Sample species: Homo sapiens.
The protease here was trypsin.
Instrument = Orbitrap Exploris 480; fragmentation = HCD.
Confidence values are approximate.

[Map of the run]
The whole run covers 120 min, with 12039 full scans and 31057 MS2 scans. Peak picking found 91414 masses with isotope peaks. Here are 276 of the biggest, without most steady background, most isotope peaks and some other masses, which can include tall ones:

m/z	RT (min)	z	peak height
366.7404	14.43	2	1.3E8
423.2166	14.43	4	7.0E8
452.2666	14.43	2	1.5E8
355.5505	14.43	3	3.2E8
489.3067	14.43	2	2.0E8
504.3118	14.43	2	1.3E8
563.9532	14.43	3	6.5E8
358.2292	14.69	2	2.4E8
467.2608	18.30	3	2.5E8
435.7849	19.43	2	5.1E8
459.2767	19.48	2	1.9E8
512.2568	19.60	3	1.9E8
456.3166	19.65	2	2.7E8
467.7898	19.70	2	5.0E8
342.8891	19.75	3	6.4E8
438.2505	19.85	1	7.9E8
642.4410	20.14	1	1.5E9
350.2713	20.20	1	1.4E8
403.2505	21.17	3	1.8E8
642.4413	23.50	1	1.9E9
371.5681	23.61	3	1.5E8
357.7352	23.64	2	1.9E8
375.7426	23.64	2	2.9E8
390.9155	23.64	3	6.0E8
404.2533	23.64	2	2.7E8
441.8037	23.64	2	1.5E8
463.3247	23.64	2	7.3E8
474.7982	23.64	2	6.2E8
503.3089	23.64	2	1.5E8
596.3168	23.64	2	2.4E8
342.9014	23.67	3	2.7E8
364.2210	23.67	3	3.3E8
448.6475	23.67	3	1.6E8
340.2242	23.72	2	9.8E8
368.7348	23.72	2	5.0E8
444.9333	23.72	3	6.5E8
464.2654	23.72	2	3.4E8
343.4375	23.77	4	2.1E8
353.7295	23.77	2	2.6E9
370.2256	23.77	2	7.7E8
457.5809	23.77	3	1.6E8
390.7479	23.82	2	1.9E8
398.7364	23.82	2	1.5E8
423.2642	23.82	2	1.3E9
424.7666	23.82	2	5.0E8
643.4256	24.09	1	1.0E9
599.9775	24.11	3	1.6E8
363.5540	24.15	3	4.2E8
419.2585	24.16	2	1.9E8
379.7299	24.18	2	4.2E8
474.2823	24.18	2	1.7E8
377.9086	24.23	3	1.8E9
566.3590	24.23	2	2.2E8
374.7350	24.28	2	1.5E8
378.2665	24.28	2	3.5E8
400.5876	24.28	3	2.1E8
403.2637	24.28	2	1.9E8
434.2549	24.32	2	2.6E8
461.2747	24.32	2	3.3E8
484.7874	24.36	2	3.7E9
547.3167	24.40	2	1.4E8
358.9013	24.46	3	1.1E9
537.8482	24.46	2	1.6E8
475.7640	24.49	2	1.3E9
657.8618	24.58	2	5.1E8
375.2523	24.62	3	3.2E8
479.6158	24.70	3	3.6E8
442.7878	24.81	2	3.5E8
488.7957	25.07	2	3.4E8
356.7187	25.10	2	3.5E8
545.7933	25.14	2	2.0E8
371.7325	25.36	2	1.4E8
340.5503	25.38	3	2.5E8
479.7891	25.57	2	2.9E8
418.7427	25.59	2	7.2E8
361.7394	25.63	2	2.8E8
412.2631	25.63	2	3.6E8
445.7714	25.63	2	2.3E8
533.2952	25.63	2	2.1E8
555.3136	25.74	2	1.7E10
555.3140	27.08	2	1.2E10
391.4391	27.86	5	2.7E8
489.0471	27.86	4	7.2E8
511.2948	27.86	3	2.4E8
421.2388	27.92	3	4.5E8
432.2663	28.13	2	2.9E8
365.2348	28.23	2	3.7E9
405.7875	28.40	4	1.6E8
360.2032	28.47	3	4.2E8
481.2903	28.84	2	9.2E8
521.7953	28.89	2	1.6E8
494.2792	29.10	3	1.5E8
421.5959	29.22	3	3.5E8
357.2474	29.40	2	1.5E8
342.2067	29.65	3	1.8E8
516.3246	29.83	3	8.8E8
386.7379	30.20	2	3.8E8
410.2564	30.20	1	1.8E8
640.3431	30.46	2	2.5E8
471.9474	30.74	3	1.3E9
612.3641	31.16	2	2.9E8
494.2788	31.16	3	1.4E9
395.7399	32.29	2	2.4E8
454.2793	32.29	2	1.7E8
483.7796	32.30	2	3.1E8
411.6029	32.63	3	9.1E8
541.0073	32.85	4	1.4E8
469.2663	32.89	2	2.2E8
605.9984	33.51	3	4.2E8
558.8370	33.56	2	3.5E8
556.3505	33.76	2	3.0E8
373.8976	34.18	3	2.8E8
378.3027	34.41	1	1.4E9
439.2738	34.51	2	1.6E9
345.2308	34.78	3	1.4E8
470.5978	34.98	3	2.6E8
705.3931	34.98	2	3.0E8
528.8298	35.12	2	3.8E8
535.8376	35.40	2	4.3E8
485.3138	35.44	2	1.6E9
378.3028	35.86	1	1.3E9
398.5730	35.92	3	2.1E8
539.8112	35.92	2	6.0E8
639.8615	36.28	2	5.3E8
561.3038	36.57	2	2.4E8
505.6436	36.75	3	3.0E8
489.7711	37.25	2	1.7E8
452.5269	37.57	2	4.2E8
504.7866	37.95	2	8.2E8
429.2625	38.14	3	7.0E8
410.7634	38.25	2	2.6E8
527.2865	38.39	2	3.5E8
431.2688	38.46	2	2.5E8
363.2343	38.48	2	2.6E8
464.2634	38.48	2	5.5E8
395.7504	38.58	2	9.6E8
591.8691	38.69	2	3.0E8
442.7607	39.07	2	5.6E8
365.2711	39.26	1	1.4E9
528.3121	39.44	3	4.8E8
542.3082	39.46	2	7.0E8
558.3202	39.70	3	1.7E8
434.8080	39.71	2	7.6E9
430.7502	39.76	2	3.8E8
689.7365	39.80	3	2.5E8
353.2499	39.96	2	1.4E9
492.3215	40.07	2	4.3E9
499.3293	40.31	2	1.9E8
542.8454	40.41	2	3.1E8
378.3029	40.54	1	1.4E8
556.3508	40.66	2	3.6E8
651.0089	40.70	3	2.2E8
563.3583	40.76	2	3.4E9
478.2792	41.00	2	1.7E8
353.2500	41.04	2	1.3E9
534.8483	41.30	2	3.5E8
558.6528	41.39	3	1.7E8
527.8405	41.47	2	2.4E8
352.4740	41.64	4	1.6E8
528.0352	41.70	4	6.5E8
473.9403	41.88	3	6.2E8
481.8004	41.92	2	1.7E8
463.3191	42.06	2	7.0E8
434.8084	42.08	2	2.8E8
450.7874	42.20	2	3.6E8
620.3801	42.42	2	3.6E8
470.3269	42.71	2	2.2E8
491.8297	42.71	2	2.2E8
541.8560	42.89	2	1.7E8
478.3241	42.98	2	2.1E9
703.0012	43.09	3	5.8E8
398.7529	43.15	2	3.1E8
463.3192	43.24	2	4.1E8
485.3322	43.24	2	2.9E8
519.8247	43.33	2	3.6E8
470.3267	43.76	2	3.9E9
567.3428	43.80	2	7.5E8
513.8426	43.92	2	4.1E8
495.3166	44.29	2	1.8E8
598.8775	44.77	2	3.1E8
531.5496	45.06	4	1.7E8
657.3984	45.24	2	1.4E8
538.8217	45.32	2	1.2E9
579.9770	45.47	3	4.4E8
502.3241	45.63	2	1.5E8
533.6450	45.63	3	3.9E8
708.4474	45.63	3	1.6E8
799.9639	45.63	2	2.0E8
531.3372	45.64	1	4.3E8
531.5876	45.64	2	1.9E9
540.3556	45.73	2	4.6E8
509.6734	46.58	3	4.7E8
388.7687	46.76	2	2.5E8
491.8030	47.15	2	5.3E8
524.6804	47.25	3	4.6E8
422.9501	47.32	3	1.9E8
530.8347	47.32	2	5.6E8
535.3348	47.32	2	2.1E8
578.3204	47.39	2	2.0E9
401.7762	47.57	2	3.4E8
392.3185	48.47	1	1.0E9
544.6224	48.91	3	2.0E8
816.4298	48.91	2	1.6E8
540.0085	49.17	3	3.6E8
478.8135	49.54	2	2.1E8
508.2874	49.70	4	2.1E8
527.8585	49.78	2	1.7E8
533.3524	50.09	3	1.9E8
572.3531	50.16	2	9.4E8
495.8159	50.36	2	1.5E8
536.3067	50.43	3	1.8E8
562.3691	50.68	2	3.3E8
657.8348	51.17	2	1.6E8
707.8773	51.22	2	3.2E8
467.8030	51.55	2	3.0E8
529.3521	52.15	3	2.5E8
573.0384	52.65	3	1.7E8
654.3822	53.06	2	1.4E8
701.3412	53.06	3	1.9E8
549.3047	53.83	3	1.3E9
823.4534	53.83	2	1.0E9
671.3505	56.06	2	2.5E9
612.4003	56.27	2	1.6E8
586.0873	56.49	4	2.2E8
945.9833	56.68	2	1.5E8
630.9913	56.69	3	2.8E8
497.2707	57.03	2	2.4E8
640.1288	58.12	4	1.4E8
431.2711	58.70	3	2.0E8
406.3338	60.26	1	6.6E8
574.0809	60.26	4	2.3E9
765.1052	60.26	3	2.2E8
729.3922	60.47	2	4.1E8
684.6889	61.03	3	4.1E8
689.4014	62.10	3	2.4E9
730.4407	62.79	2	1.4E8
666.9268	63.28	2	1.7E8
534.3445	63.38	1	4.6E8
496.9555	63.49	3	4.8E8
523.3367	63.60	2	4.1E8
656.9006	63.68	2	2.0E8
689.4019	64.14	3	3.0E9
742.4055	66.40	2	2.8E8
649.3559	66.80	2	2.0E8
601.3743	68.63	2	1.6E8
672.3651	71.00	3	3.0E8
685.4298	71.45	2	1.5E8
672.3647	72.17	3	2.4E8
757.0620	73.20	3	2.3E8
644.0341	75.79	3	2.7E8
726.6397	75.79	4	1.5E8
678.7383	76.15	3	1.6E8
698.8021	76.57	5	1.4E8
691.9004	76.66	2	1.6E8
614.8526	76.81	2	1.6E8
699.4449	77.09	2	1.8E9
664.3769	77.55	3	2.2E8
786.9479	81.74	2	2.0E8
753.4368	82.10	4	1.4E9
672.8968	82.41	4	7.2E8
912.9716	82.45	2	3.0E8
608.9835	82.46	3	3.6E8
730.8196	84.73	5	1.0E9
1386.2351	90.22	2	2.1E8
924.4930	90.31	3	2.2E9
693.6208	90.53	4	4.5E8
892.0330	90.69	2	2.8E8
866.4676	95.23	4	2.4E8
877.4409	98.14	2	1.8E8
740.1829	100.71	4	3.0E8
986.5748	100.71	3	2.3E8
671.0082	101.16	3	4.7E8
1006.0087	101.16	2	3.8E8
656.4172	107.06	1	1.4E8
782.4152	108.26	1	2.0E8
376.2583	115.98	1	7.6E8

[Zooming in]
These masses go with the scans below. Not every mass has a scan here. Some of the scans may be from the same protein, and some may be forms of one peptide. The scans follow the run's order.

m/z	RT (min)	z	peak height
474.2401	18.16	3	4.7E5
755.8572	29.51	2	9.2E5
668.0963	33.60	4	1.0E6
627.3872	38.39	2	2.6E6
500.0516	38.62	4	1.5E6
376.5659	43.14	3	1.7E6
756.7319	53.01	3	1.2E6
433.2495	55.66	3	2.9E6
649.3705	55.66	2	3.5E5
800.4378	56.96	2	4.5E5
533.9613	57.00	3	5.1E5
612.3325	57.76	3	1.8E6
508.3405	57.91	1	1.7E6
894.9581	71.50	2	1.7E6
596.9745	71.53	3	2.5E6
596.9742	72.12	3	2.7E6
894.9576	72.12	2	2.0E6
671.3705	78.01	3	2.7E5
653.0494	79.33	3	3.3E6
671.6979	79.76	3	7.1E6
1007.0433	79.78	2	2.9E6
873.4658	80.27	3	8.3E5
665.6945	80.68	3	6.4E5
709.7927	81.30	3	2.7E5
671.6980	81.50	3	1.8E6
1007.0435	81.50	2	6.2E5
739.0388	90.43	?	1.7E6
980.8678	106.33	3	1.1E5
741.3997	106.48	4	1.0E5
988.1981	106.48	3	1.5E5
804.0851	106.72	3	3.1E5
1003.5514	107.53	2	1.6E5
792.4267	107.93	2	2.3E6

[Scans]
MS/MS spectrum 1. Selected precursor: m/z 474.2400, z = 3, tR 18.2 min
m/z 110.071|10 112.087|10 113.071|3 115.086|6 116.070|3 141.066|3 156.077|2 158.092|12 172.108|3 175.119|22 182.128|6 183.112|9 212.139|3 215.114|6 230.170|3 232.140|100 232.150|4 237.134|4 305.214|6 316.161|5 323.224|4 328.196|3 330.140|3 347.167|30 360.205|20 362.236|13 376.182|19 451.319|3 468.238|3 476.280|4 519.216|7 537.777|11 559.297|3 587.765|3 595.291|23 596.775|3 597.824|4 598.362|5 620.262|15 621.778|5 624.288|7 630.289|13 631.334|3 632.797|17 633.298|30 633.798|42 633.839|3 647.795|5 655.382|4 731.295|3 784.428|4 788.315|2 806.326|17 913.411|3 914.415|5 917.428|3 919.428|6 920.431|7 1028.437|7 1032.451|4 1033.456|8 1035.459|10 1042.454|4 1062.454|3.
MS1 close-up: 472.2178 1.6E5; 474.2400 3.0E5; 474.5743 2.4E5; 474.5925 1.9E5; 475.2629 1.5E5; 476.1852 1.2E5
Interpretation: [+304.2071]-GPRGETGDDGR
Match probability: 0.99
Marked peaks:
232.14  y2
347.17  y3
595.29  b9^2
175.12  y1
806.33  y8
620.26  y6
362.24  b1
158.09  y1-NH3
537.78  b8^2
112.09  imm. R-NH3
519.22  y5
305.21  whole tag
215.11  y2-NH3
598.36  b3-NH3
1042.45  y10-NH3
784.43  b5-NH3
655.38  b4-NH3
731.30  y7-H2O
330.14  y3-NH3
468.24  precursor-H2O^3
328.20  b4-NH3^2
788.32  y8-H2O

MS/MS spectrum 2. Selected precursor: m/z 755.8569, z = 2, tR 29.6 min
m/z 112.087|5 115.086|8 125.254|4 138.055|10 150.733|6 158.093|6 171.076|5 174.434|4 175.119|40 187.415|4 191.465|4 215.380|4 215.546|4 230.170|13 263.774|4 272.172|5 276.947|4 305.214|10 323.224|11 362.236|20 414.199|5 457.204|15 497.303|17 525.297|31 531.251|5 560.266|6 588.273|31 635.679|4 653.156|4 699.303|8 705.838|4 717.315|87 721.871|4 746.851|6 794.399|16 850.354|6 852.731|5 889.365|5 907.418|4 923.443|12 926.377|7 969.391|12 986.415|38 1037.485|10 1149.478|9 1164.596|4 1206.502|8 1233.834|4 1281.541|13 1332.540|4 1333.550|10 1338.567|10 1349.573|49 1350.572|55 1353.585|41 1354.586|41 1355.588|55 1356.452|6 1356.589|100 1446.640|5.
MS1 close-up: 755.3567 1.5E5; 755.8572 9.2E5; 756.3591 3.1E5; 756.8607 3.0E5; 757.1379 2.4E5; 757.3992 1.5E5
Interpretation: [+304.2071]-GYPGDEGGP[+15.9949]GER
Match probability: 0.70
Marked peaks:
717.32  y7
175.12  y1
986.42  y10
588.27  y6
525.30  b2
362.24  b1
497.30  a2
794.40  b5
457.20  y4-NH3
923.44  b6
969.39  y10-NH3
305.21  whole tag
1037.49  b8
1149.48  y11
699.30  y7-H2O
746.85  precursor-H2O^2
158.09  y1-NH3
531.25  y5
112.09  imm. R-NH3
889.37  y9

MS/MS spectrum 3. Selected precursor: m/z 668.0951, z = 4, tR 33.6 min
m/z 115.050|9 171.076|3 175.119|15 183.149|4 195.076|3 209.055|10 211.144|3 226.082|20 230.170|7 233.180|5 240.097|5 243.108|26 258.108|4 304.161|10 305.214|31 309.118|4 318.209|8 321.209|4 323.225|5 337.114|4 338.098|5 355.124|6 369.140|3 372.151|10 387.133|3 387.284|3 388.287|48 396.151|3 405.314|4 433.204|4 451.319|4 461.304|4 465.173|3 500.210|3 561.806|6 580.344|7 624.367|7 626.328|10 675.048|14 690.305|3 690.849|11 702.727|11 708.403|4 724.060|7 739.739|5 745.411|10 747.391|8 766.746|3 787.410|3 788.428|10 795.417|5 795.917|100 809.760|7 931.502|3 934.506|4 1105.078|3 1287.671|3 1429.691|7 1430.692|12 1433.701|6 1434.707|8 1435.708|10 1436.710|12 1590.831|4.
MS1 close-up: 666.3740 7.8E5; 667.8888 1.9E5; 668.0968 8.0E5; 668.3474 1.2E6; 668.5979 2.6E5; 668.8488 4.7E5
Interpretation: NQEQM[+15.9949]K[+304.2071]PLEEK[+304.2071]QEEER
Match probability: 0.99
Marked peaks:
795.92  y10^2
305.21  whole tag
243.11  b2
226.08  b2-NH3
175.12  y1
675.05  y11^3
690.85  y8^2
626.33  y7^2
372.15  b3
304.16  y2
747.39  y9^2
809.76  y14^3
724.06  y12^3
580.34  int M[+15.9949]K[+304.2071]
561.81  y6^2
355.12  b3-NH3
240.10  int QE-H2O
258.11  int QE
1590.83  y10
708.40  int QM[+15.9949]K[+304.2071]
433.20  y3
183.15  int PL-CO
787.41  y10-NH3^2
211.14  int PL
500.21  b4
690.31  y5
766.75  y13^3

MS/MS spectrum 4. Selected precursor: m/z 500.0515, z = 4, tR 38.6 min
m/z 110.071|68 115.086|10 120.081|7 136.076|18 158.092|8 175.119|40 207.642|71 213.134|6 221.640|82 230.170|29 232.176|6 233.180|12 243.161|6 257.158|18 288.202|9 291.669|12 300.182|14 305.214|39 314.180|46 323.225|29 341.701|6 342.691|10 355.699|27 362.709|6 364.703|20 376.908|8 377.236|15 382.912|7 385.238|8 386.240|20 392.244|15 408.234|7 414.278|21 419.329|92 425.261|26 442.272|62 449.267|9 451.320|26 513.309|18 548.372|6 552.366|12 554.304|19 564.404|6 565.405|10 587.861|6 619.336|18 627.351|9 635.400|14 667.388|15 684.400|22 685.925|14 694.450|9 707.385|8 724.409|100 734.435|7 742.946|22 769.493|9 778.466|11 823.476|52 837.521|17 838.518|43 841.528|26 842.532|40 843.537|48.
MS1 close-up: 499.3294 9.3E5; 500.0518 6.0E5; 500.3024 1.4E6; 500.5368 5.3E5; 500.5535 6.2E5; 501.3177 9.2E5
Interpretation: no peptide assigned

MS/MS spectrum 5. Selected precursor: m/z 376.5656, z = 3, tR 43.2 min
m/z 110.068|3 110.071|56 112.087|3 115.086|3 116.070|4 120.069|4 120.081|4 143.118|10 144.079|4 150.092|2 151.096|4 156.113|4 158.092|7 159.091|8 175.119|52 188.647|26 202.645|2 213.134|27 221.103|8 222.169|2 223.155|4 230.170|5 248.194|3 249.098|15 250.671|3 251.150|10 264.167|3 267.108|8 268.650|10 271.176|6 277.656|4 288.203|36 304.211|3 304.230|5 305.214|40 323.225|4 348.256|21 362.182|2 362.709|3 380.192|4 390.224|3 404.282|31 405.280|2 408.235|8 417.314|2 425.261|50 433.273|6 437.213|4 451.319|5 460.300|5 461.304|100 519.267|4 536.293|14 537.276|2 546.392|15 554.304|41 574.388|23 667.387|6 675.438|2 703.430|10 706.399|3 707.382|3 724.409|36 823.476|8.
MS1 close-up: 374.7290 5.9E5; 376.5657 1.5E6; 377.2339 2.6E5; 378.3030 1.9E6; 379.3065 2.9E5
Interpretation: [+304.2071]-VGLEHLR
Match probability: 0.99
Marked peaks:
461.30  b2
110.07  imm. H
175.12  y1
425.26  y3
554.30  y4
305.21  whole tag
288.20  y2
724.41  y6
404.28  b1
213.13  y3^2
574.39  b3
249.10  int EH-H2O
546.39  a3
536.29  y4-H2O
268.65  y4-H2O^2
251.15  int HL
703.43  b4
267.11  int EH
408.24  y3-NH3
158.09  y1-NH3
271.18  y2-NH3
667.39  y5
437.21  int GLEH
223.16  int HL-CO
380.19  int LEH
277.66  y4^2
706.40  y6-H2O
362.71  y6^2
112.09  imm. R-NH3
707.38  y6-NH3
362.18  int LEH-H2O
537.28  y4-NH3
675.44  a4

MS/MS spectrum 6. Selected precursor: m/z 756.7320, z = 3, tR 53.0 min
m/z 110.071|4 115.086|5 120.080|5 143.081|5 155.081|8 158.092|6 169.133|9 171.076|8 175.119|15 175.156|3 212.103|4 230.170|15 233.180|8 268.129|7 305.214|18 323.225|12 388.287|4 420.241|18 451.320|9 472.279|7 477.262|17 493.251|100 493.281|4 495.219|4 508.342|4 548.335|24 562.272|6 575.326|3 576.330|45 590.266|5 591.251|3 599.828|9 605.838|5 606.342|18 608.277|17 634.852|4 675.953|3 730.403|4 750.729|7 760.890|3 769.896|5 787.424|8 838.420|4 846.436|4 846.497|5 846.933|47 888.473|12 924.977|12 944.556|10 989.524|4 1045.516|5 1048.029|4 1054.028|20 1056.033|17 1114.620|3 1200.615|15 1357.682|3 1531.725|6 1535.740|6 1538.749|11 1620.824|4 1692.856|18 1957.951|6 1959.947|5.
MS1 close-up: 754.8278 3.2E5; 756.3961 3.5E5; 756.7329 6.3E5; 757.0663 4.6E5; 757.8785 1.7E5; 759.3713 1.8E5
Interpretation: [+304.2071]-DGVPGGPGETGK[+304.2071]N[+0.9840]GGFGR
Match probability: 0.99
Marked peaks:
493.25  y5
846.93  y15^2
576.33  b3
548.34  a3
1692.86  y15
305.21  whole tag
420.24  b1
477.26  b2
608.28  y6
175.12  y1
888.47  b13^2
924.98  y17^2
599.83  y9^2
787.42  b6
155.08  int PG
750.73  precursor-H2O^3
158.09  y1-NH3
120.08  imm. F
769.90  y13^2
212.10  int PGG
730.40  b5
838.42  y15-NH3^2
495.22  int PGGPGE
760.89  y13-H2O^2
591.25  y6-NH3

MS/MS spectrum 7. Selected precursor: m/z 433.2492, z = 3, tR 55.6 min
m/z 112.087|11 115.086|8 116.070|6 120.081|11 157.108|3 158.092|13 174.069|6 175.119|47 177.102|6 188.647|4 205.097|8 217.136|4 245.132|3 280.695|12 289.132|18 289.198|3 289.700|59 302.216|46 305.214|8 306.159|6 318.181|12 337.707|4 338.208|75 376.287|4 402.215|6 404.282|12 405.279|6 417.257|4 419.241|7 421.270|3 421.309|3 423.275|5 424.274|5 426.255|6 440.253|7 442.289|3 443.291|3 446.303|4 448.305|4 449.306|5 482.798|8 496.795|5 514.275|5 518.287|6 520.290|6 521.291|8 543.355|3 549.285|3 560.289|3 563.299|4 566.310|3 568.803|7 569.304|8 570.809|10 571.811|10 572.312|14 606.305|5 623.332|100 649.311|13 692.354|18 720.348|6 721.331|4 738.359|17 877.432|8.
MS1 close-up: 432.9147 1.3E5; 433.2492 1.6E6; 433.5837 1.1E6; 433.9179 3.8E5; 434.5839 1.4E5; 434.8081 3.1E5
Interpretation: [+304.2071]-VRN[+0.9840]GFLMR
Match probability: 0.99
Marked peaks:
623.33  y5
338.21  b3^2
175.12  y1
289.13  y2-NH3
738.36  y6
158.09  y1-NH3
318.18  int GFL
280.70  b2^2
404.28  b1
120.08  imm. F
112.09  imm. R-NH3
205.10  int GF
305.21  whole tag
877.43  y7-NH3
419.24  y3
440.25  b5^2
177.10  int GF-CO
306.16  y2
402.22  y3-NH3
496.80  b6^2
606.31  y5-NH3
217.14  int LM-CO
721.33  y6-NH3
376.29  a1
566.31  y4
157.11  y1-H2O
543.36  b2-NH3
245.13  int LM
549.29  y4-NH3

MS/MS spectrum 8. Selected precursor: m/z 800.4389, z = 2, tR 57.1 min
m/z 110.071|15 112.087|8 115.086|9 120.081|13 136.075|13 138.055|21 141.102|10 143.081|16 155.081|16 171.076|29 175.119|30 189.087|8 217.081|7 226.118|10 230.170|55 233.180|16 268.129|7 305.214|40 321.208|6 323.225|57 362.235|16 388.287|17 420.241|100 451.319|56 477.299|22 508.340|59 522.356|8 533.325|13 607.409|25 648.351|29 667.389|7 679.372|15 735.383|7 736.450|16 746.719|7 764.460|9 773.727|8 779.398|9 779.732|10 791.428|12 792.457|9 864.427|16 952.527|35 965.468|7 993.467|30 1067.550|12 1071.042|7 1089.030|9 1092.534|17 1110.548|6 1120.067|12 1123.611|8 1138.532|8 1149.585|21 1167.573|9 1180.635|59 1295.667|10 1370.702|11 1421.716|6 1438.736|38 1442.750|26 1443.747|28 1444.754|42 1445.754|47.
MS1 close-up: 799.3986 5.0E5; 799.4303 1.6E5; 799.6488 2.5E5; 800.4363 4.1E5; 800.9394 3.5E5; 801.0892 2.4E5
Interpretation: [+304.2071]-N[+0.9840]IDSEEVGK[+304.2071]
Match probability: 0.99
Marked peaks:
420.24  b1
1180.64  y8
508.34  y2
451.32  y1
305.21  whole tag
952.53  y6
993.47  b6
648.35  b3
607.41  y3
1092.53  b7
736.45  y4
864.43  b5
533.33  b2
1067.55  y7
791.43  precursor-H2O^2
735.38  b4
965.47  a6

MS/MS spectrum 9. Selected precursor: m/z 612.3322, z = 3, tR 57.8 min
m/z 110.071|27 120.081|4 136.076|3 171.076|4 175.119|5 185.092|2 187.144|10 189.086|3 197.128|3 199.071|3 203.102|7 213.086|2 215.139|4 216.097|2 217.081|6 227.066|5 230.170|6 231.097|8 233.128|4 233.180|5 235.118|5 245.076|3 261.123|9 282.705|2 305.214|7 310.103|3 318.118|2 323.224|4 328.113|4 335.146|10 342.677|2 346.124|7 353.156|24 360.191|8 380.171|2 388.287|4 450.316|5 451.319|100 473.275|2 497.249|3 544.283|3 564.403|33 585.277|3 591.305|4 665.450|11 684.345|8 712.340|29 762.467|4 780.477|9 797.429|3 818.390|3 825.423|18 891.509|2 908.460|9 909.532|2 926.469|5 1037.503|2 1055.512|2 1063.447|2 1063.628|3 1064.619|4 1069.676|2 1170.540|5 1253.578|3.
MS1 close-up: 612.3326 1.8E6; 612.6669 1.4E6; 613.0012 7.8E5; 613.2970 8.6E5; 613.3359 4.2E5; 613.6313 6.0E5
Interpretation: SQHPYVLTEDTLK[+304.2071]
Match probability: 0.99
Marked peaks:
451.32  y1
564.40  y2
712.34  b6
110.07  imm. H
353.16  b3
825.42  b7
665.45  y3
335.15  b3-H2O
187.14  int LT-CO
908.46  b8-H2O
780.48  y4
261.12  int PY
360.19  int PYV
684.35  a6
231.10  int TE
305.21  whole tag
346.12  int TED
203.10  int TE-CO
217.08  int DT
227.07  int ED-H2O
1170.54  b10
235.12  int HP
926.47  b8
762.47  y4-H2O
328.11  int TED-H2O
233.13  int PY-CO
215.14  int LT
197.13  int LT-H2O
199.07  b2-NH3
797.43  a7
1253.58  b11-H2O
189.09  int DT-CO
497.25  int HPYV
136.08  imm. Y
245.08  int ED
891.51  y5-H2O
282.71  y2^2
1055.51  b9
473.28  int PYVL
1037.50  b9-H2O
216.10  b2
213.09  int TE-H2O

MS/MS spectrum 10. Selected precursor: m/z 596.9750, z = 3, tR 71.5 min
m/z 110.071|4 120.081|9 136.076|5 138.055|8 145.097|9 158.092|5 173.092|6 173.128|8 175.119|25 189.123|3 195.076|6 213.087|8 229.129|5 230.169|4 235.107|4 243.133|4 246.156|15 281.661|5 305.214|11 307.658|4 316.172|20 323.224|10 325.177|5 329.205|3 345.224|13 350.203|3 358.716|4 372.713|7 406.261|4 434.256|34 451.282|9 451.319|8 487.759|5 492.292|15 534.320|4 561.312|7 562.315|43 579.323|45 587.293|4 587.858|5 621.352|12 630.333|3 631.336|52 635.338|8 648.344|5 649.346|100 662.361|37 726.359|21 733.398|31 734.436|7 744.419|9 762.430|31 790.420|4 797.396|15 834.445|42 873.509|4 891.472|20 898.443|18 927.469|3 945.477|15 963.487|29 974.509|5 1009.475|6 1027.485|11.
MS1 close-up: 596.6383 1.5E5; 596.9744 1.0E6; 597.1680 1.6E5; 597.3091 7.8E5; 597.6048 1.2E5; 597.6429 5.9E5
Interpretation: [+304.2071]-Q[+0.9840]QSLETAM[+15.9949]SFVAR
Match probability: 0.99
Marked peaks:
649.35  b3
631.34  b3-H2O
579.32  y5
562.32  b2
834.45  y8-CH4SO
662.36  y6-CH4SO
434.26  b1
762.43  b4
733.40  y7-CH4SO
963.49  y9-CH4SO
175.12  y1
726.36  y6
891.47  b5
898.44  y8
246.16  y2
797.40  y7
492.29  y4
345.22  y3
621.35  a3
305.21  whole tag
1027.49  y9
744.42  b4-H2O
120.08  imm. F
145.10  int TA-CO
561.31  y5-H2O
734.44  a4
173.09  int TA
1009.48  y9-H2O
229.13  y2-NH3
974.51  b6-H2O
158.09  y1-NH3
534.32  a2
243.13  int LE
235.11  int SF
406.26  a1

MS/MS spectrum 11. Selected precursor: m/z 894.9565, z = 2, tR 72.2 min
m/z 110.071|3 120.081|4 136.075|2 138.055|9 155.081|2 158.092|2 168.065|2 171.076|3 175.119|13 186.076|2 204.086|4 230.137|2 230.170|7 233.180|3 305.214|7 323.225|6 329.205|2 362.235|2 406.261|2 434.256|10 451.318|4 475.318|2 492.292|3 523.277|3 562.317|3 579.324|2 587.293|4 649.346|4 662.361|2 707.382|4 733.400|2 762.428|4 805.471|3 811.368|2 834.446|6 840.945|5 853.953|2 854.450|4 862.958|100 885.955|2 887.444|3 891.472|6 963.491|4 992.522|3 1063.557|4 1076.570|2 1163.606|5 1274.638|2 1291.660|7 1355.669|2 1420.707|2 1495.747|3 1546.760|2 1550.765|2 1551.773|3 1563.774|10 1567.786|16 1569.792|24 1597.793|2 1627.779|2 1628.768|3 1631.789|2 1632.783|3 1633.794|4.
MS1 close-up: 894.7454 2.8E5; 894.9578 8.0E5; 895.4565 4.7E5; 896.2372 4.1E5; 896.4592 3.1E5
Same neutral mass as scan 10, at another charge. Recurring here: that scan's b1, b2, b3, b4, b5, y1, y4 and y5.
Interpretation: [+304.2071]-Q[+0.9840]QSLETAM[+15.9949]SFVAR
Match probability: 0.99
Marked peaks:
862.96  precursor-CH4SO^2
175.12  y1
434.26  b1
305.21  whole tag
1291.66  y12-CH4SO
891.47  b5
834.45  y8-CH4SO
1163.61  y11-CH4SO
120.08  imm. F
649.35  b3
1063.56  b7
762.43  b4
963.49  y9-CH4SO
492.29  y4
562.32  b2
992.52  b6
579.32  y5
733.40  y7-CH4SO
158.09  y1-NH3
1076.57  y10-CH4SO
406.26  a1
662.36  y6-CH4SO
885.96  precursor-H2O^2
1355.67  y12

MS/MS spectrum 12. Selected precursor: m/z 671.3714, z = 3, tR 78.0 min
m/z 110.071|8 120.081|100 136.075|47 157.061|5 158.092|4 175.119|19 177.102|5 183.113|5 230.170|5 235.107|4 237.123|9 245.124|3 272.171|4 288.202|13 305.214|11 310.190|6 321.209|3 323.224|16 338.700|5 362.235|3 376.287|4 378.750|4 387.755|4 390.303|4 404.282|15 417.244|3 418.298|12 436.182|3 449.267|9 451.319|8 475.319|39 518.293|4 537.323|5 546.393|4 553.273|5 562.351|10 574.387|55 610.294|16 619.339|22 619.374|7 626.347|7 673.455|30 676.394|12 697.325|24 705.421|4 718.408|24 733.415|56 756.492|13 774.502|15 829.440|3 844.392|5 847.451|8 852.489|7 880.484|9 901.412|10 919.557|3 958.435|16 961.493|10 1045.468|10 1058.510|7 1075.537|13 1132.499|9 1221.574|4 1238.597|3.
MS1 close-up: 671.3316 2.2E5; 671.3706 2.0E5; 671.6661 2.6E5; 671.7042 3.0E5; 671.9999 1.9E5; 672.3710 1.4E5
Interpretation: [+304.2071]-VAVVTYNNEVTTEIR
Match probability: 0.99
Marked peaks:
574.39  b3
136.08  imm. Y
475.32  b2
673.46  b4
718.41  y6
619.34  y5
175.12  y1
404.28  b1
774.50  b5
756.49  b5-H2O
1075.54  y9
288.20  y2
305.21  whole tag
961.49  y8
847.45  y7
1058.51  y9-NH3
546.39  a3
518.29  y4
158.09  y1-NH3
376.29  a1
1221.57  y10-NH3
829.44  y7-H2O
417.24  y3
1238.60  y10
919.56  b6-H2O
Likely co-fragmented peptide: [+304.2071]-GSLGGGFSSGGFSGGSFSR (3+), giving b2 449.27, y5 553.27, b3 562.35, y6 610.29, b4 619.37, b5 676.39, y7 697.33, b6 733.42, y8 844.39, b7 880.48, y9 901.41, y10 958.44, y11 1045.47, y12 1132.50

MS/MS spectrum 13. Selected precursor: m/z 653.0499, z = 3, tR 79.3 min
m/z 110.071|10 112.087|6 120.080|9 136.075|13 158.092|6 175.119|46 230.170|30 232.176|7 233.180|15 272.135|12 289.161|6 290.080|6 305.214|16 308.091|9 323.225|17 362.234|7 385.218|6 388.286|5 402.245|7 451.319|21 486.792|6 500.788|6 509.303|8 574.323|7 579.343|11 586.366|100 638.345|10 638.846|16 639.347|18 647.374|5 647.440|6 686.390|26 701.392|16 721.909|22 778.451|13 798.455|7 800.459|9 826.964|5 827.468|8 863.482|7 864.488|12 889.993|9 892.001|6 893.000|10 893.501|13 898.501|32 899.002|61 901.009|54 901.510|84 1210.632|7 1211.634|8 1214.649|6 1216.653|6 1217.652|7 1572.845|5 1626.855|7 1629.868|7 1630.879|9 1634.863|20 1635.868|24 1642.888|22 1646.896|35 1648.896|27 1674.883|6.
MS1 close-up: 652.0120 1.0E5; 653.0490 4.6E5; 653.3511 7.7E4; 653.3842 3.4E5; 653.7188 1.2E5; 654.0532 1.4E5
Interpretation: [+304.2071]-GFESK[+304.2071]VDAILNR
Match probability: 0.99
Marked peaks:
586.37  y5
175.12  y1
686.39  b7^2
721.91  b8^2
305.21  whole tag
701.39  y6
778.45  b9^2
272.14  y2-NH3
579.34  b5^2
638.35  b3
800.46  y7
120.08  imm. F
509.30  b2
402.25  y3
362.23  b1
798.46  y11^2
112.09  imm. R-NH3
158.09  y1-NH3
385.22  y3-NH3
289.16  y2
647.37  precursor-NH3^3

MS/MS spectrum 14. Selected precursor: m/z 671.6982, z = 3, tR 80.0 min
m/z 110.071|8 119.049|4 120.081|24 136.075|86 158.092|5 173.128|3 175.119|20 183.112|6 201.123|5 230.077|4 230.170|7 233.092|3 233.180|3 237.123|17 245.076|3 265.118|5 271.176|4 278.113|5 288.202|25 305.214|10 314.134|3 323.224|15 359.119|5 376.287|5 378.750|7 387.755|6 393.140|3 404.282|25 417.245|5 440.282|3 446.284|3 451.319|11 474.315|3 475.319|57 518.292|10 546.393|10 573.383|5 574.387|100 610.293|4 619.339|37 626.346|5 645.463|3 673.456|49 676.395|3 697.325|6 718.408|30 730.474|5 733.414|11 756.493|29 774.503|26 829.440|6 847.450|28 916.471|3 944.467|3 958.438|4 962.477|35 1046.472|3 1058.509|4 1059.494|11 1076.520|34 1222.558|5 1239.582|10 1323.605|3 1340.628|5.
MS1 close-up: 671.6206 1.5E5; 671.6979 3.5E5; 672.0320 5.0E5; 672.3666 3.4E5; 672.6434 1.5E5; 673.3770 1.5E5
Against scan 12, this peptide measures about 0.98 Da heavier. The peaks in common include that scan's b5, y1, y2, y3, y4, y5, y6 and y7. Shifted by that mass: scan 12's y8 to 962.48, y9 to 1076.52, y10 to 1239.58.
Interpretation: [+304.2071]-VAVVTYNN[+0.9840]EVTTEIR
Match probability: 0.98
Marked peaks:
574.39  b3
136.08  imm. Y
475.32  b2
673.46  b4
619.34  y5
962.48  y8
1076.52  y9
718.41  y6
756.49  b5-H2O
847.45  y7
774.50  b5
288.20  y2
404.28  b1
175.12  y1
237.12  int TY-CO
1059.49  y9-NH3
546.39  a3
305.21  whole tag
518.29  y4
1239.58  y10
183.11  int VT-H2O
829.44  y7-H2O
278.11  int YN
1222.56  y10-NH3
376.29  a1
417.25  y3
359.12  int NN[+0.9840]E
1340.63  y11
158.09  y1-NH3
265.12  int TY
201.12  int VT
271.18  y2-NH3
230.08  int NN[+0.9840]
1058.51  y9-H2O
645.46  a4
944.47  y8-H2O
245.08  int N[+0.9840]E
1323.61  y11-NH3
173.13  int VT-CO
393.14  int YNN[+0.9840]

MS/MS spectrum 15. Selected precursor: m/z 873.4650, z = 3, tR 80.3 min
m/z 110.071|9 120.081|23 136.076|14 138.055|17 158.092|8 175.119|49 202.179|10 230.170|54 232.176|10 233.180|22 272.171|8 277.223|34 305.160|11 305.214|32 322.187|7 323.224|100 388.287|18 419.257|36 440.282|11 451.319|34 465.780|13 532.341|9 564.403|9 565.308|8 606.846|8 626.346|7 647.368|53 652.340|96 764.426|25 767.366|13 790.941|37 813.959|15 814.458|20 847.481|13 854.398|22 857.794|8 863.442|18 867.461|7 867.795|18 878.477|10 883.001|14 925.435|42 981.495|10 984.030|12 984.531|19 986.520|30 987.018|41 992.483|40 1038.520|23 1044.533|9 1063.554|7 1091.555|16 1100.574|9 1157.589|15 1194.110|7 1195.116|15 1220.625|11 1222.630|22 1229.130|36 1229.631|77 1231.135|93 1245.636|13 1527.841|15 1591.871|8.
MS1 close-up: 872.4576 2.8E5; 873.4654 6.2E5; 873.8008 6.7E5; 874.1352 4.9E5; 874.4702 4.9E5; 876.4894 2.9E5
Interpretation: [+304.2071]-NIDSEEVGK[+304.2071]IASN[+0.9840]SATAFR
Match probability: 0.99
Marked peaks:
652.34  y6
647.37  b3
175.12  y1
925.44  y9
987.02  y16^2+i
992.48  b6
790.94  b9^2
419.26  b1
305.21  whole tag
986.52  y16^2
764.43  y12^2
1038.52  y10
120.08  imm. F
1222.63  b18^2
854.40  y8
814.46  y13^2+i
984.53  b13^2+i
867.80  precursor-NH3^3
863.44  b5
1091.56  b7
813.96  y13^2
1527.84  y12
883.00  b11^2
767.37  y7
847.48  b10^2
984.03  b13^2
305.16  y2-NH3
878.48  y14^2
532.34  b2
1100.57  y18^2
158.09  y1-NH3
565.31  y5
1063.55  a7
322.19  y2
867.46  precursor-H2O^3

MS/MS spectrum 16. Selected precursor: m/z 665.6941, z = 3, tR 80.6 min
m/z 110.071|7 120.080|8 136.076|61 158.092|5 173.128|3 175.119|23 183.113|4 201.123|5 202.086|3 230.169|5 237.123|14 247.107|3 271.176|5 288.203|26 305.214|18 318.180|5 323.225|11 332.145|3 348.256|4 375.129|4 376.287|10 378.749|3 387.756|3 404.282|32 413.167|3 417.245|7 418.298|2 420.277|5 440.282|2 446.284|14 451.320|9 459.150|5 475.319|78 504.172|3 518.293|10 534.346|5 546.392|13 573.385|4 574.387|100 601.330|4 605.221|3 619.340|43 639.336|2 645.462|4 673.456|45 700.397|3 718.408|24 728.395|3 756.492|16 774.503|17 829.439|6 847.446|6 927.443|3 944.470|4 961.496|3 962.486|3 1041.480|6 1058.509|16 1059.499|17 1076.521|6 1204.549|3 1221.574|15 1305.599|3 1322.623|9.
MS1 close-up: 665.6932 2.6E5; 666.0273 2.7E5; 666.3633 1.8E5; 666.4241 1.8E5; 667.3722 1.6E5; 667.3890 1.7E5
Interpretation: [+304.2071]-VAVVTYNN[-17.0265]EVTTEIR
Match probability: 0.50
Next best: [+304.2071]-VAVVTYN[-17.0265]NEVTTEIR 0.25
Positional isomers that this scan does not fully resolve.
Marked peaks (first sequence):
574.39  b3
475.32  b2
136.08  imm. Y
673.46  b4
619.34  y5
404.28  b1
288.20  y2
718.41  y6
175.12  y1
305.21  whole tag
774.50  b5
756.49  b5-H2O
1058.51  y9
1221.57  y10
546.39  a3
376.29  a1
518.29  y4
1322.62  y11
417.25  y3
847.45  y7
1041.48  y9-NH3
829.44  y7-H2O
201.12  int VT
271.18  y2-NH3
158.09  y1-NH3
183.11  int VT-H2O
944.47  y8
601.33  y5-H2O
645.46  a4
375.13  int YNN[-17.0265]
1305.60  y11-NH3
927.44  y8-NH3
332.15  int TTE
700.40  y6-H2O
1204.55  y10-NH3
504.17  int YNN[-17.0265]E
173.13  int VT-CO

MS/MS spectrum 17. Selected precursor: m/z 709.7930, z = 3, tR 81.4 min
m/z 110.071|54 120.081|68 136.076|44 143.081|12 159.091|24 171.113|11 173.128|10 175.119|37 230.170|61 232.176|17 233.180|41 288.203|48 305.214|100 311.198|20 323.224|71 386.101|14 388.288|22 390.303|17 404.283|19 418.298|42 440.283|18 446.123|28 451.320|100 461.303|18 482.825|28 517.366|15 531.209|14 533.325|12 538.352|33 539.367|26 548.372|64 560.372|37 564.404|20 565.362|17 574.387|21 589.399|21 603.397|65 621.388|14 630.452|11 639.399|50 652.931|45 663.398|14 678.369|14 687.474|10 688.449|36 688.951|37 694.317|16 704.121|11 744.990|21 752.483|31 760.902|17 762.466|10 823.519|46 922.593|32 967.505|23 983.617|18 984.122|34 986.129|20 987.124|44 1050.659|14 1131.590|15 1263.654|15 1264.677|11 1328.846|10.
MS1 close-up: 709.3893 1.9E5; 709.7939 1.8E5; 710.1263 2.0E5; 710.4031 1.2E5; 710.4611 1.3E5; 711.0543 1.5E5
Interpretation: [+304.2071]-IK[+304.2071]NLQVALTSK[+304.2071]
Match probability: 0.99
Marked peaks:
305.21  whole tag
451.32  y1
603.40  b5^2
639.40  y3
823.52  y5
652.93  b6^2
418.30  b1
688.95  b7^2+i
688.45  b7^2
538.35  y2
922.59  y6
752.48  y4
482.83  b3^2
539.37  b4^2
744.99  b8^2
311.20  y3-H2O^2
390.30  a1
621.39  y3-H2O
704.12  precursor-NH3^3

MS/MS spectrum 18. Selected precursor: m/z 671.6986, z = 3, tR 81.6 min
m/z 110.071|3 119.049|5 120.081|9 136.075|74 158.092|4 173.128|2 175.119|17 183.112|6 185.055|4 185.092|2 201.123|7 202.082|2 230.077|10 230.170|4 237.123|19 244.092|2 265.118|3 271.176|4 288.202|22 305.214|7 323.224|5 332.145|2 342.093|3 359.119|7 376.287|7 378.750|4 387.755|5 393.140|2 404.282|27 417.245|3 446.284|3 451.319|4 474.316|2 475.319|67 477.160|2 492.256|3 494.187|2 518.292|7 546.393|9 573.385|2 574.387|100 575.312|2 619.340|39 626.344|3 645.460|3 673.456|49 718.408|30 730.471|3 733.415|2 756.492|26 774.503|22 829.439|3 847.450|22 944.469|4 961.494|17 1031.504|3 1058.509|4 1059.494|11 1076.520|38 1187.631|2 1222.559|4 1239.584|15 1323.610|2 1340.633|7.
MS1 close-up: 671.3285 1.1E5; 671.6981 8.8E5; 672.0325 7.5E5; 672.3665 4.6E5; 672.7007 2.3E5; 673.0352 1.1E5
Same precursor as scan 14, but 2 min later. A modification may sit on another residue here, which would move the fragments between the two sites. Shared peaks include that scan's y3, y4, y5, y6, y7, y9, y10 and y11.
Interpretation: [+304.2071]-VAVVTYN[+0.9840]NEVTTEIR
Match probability: 0.98
Marked peaks:
574.39  b3
136.08  imm. Y
475.32  b2
673.46  b4
619.34  y5
1076.52  y9
718.41  y6
404.28  b1
756.49  b5-H2O
774.50  b5
847.45  y7
288.20  y2
237.12  int TY-CO
961.49  y8
175.12  y1
1239.58  y10
1059.49  y9-NH3
230.08  int N[+0.9840]N
546.39  a3
359.12  int N[+0.9840]NE
1340.63  y11
518.29  y4
201.12  int VT
376.29  a1
305.21  whole tag
183.11  int VT-H2O
1222.56  y10-NH3
944.47  y8-NH3
1058.51  y9-H2O
271.18  y2-NH3
158.09  y1-NH3
829.44  y7-H2O
417.25  y3
265.12  int TY
645.46  a4
494.19  int TYN[+0.9840]N
173.13  int VT-CO
393.14  int YN[+0.9840]N
244.09  int NE
1323.61  y11-NH3
202.08  int N[+0.9840]N-CO
332.15  int TTE

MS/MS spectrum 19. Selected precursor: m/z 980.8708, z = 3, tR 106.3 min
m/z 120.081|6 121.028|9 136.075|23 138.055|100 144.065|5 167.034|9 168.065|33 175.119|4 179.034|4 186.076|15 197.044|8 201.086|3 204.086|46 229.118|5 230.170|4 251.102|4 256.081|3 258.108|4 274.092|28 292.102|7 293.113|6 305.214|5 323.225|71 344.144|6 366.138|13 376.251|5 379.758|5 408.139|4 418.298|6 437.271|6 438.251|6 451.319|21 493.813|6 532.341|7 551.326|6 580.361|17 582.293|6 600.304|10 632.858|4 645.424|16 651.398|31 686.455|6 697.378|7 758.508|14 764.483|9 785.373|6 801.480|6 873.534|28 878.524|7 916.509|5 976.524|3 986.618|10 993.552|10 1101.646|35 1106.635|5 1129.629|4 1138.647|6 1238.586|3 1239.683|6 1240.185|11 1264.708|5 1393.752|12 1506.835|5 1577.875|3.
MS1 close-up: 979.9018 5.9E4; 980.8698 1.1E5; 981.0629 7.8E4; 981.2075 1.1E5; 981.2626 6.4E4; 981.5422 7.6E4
Interpretation: [+304.2071]-LNLLDLDYELAEQLDNIAEK[+304.2071]
Match probability: 0.99
Marked peaks:
1101.65  b7
651.40  y3
873.53  b5
136.08  imm. Y
451.32  y1
580.36  y2
645.42  b3
758.51  b4
1393.75  b9
986.62  b6
993.55  y6
764.48  y4
532.34  b2
878.52  y5
344.14  int DLD
418.30  b1
305.21  whole tag
1264.71  b8
1506.84  b10
1106.64  y7
408.14  int DYE
1577.88  b11
976.52  y6-NH3

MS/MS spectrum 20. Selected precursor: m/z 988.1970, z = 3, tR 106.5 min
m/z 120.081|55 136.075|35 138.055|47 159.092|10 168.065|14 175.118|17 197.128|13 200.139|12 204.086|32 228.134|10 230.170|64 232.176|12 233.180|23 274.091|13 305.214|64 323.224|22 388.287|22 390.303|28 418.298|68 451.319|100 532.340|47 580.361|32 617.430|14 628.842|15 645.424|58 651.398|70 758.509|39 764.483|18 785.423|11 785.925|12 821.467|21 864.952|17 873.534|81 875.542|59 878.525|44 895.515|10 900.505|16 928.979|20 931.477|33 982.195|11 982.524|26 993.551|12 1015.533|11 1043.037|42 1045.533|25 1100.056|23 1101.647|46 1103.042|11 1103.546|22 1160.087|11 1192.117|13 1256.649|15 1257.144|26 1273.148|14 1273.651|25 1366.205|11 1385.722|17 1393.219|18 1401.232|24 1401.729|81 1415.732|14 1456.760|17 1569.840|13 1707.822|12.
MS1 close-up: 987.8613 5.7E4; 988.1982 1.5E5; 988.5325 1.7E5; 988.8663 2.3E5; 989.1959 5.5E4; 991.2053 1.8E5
Compared with scan 19, the neutral mass is about 21.98 Da heavier. The peaks in common include that scan's b5, b7, y1, y2, y3, y4, y5 and y6.
Interpretation: [+304.2071]-LNLLDLDYELAEQLDNIAEK[+304.2071] with a sodium ion in place of a proton (+21.982 Da) (unlocalised)
Match probability: 0.90
Marked peaks:
451.32  y1
873.53  b5
651.40  y3
418.30  b1
305.21  whole tag
645.42  b3
532.34  b2
1101.65  b7
878.53  y5
758.51  b4
136.08  imm. Y
931.48  y13^2
580.36  y2
390.30  a1
982.52  precursor-NH3^3
1273.65  y19^2+i
1045.53  y15^2
1103.55  y16^2+i
764.48  y4
1456.76  y10
1385.72  y9
1273.15  y19^2
617.43  a3
1569.84  y11
993.55  y6
785.93  y11^2+i
200.14  int NL-CO
785.42  y11^2
1103.04  y16^2
982.20  precursor-H2O^3
228.13  int NL

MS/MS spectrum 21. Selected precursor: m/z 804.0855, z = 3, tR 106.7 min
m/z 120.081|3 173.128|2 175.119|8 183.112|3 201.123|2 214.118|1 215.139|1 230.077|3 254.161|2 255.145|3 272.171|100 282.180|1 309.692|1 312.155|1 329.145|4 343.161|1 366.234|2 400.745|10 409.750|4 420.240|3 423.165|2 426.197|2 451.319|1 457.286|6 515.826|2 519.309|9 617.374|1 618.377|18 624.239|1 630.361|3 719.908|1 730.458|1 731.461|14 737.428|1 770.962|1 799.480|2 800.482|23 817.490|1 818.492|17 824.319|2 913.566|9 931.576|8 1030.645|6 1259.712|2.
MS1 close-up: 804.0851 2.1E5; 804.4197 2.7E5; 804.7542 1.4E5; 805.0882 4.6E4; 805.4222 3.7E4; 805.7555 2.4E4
Interpretation: [+304.2071]-DVVLSIVNDLTIAESNC[+47.9847]PR
Match probability: 0.90
Marked peaks:
272.17  y2
800.48  b5-H2O
618.38  b3
818.49  b5
731.46  b4
519.31  b2
913.57  b6-H2O
175.12  y1
931.58  b6
1030.65  b7
329.15  int VND
230.08  int ND
420.24  b1
183.11  int LS-H2O
255.15  y2-NH3
423.17  y3
201.12  int LS
1259.71  b9
254.16  y2-H2O
173.13  int LS-CO
824.32  y7
624.24  y5
215.14  int LT
343.16  int NDL
214.12  int VN

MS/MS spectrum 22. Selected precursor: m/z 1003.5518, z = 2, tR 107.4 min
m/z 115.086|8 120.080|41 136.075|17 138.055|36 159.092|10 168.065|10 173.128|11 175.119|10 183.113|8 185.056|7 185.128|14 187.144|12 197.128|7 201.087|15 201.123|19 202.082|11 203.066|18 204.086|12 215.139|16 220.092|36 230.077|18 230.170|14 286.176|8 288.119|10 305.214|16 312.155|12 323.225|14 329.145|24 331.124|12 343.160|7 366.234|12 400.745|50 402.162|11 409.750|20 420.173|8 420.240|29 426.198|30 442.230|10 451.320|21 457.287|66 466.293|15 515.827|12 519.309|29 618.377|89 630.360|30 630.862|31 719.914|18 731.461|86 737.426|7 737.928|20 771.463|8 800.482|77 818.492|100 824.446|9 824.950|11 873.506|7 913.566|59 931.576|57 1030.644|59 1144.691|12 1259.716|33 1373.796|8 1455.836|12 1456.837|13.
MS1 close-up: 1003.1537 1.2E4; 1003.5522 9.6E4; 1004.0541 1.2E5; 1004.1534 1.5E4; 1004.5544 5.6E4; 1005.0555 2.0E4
Compared with scan 21, the neutral mass is about 404.15 Da lighter. The peaks in common include scan 21's b1, b2, b3, b4, b5, b6, b7 and b9. Shifted by that mass: that scan's y5 to 220.09 (y2 here), y7 to 420.17 (y4 here).
Interpretation: [+304.2071]-DVVLSIVNDLTIAESN
Match probability: 0.99
Marked peaks:
818.49  b5
618.38  b3
731.46  b4
800.48  b5-H2O
1030.64  b7
913.57  b6-H2O
931.58  b6
220.09  y2
1259.72  b9
519.31  b2
420.24  b1
329.15  int VND
201.12  int LS
203.07  y2-NH3
230.08  int ND
305.21  whole tag
215.14  int LT
201.09  int AE
185.13  int IA
1456.84  b11-H2O+i
1455.84  b11-H2O
1144.69  b8
331.12  y3-H2O
187.14  int LT-CO
202.08  y2-H2O
173.13  int LS-CO
402.16  y4-H2O
288.12  int AES
442.23  int IVND
183.11  int LS-H2O
420.17  y4
286.18  int TIA
343.16  int NDL
197.13  int LT-H2O

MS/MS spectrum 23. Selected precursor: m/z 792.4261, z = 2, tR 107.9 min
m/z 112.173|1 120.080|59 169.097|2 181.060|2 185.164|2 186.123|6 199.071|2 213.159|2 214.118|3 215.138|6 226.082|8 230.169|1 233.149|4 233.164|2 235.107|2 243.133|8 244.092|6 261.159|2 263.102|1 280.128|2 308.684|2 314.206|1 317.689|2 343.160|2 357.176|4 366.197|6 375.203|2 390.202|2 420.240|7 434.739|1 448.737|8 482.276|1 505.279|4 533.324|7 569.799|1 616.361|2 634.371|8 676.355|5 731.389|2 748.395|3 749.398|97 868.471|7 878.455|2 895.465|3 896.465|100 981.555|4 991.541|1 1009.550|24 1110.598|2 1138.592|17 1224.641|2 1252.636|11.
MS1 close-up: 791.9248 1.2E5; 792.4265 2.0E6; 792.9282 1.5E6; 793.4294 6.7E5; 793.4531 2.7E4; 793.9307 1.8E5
Interpretation: [+304.2071]-DLTDFLENVLT
Match probability: 0.99
Marked peaks:
896.47  b5
749.40  b4
120.08  imm. F
1009.55  b6
1138.59  b7
1252.64  b8
226.08  int EN-H2O
634.37  b3
243.13  int LE
533.32  b2
868.47  a5
420.24  b1
215.14  y2-H2O
186.12  int NV-CO
244.09  int EN
981.56  a6
233.15  y2
357.18  int LEN
214.12  int NV
343.16  int ENV
233.16  int FL-CO
878.46  b5-H2O
185.16  int VL-CO
261.16  int FL
731.39  b4-H2O
235.11  int DF-CO
616.36  b3-H2O
1110.60  a7
1224.64  a8
390.20  int FLE
213.16  int VL
314.21  y3-H2O
991.54  b6-H2O
263.10  int DF

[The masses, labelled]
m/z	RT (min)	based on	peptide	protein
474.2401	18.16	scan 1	[+304.2071]-GPRGETGDDGR	COL6A3
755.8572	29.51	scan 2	[+304.2071]-GYPGDEGGP[+15.9949]GER (uncertain)	COL6A3, if the peptide is right
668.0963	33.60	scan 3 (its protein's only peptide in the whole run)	NQEQM[+15.9949]K[+304.2071]PLEEK[+304.2071]QEEER	PSMC1 (rests on one peptide)
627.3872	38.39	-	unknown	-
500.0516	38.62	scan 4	unknown	-
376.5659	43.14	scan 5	[+304.2071]-VGLEHLR	COL6A3
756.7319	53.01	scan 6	[+304.2071]-DGVPGGPGETGK[+304.2071]N[+0.9840]GGFGR	COL6A3
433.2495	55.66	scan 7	[+304.2071]-VRN[+0.9840]GFLMR	COL6A3
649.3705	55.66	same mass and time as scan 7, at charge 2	[+304.2071]-VRN[+0.9840]GFLMR	COL6A3
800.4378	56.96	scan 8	[+304.2071]-N[+0.9840]IDSEEVGK[+304.2071]	COL6A3
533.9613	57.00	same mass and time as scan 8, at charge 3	[+304.2071]-N[+0.9840]IDSEEVGK[+304.2071]	COL6A3
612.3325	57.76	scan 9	SQHPYVLTEDTLK[+304.2071]	COL6A3
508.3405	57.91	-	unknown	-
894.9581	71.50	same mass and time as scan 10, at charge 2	[+304.2071]-Q[+0.9840]QSLETAM[+15.9949]SFVAR	COL6A3
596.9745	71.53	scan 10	[+304.2071]-Q[+0.9840]QSLETAM[+15.9949]SFVAR	COL6A3
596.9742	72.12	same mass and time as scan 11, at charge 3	[+304.2071]-Q[+0.9840]QSLETAM[+15.9949]SFVAR	COL6A3
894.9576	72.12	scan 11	[+304.2071]-Q[+0.9840]QSLETAM[+15.9949]SFVAR	COL6A3
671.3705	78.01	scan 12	[+304.2071]-VAVVTYNNEVTTEIR	COL6A3
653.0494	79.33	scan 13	[+304.2071]-GFESK[+304.2071]VDAILNR	COL6A3
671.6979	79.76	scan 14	[+304.2071]-VAVVTYNN[+0.9840]EVTTEIR	COL6A3
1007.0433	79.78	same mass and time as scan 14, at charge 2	[+304.2071]-VAVVTYNN[+0.9840]EVTTEIR	COL6A3
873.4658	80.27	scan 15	[+304.2071]-NIDSEEVGK[+304.2071]IASN[+0.9840]SATAFR	COL6A3
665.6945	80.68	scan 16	[+304.2071]-VAVVTYNN[-17.0265]EVTTEIR (only a guess)	COL6A3, if the peptide is right
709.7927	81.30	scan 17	[+304.2071]-IK[+304.2071]NLQVALTSK[+304.2071]	COL6A3
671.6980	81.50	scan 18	[+304.2071]-VAVVTYN[+0.9840]NEVTTEIR	COL6A3
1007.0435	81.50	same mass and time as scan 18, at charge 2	[+304.2071]-VAVVTYN[+0.9840]NEVTTEIR	COL6A3
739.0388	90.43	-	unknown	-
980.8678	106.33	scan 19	[+304.2071]-LNLLDLDYELAEQLDNIAEK[+304.2071]	COL6A3
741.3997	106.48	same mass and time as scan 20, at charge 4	[+304.2071]-LNLLDLDYELAEQLDNIAEK[+304.2071] plus a sodium ion in place of a proton (+21.982 Da), site not determined	COL6A3
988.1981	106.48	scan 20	[+304.2071]-LNLLDLDYELAEQLDNIAEK[+304.2071] plus a sodium ion in place of a proton (+21.982 Da), site not determined	COL6A3
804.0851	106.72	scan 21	[+304.2071]-DVVLSIVNDLTIAESNC[+47.9847]PR	COL6A3
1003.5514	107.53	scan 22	[+304.2071]-DVVLSIVNDLTIAESN	COL6A3
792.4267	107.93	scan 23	[+304.2071]-DLTDFLENVLT	COL6A3

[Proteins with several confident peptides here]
- Scans 1, 5, 6, 7, 8, 9, 10, 11, 12, 13, 14, 15, 17, 18, 19, 20, 21, 22 and 23: 15 peptides of Collagen alpha-3(VI) chain (COL6A3, P12111). These scans cover residues 1721-1727, 1780-1798, 1857-1868, 1919-1931, 2008-2027, 2185-2202, 2288-2298, 2423-2441, 2445-2459, 2473-2496, 2502-2509 and 2573-2583 of its 3177 residues. Scans 2 and 16 may belong here too.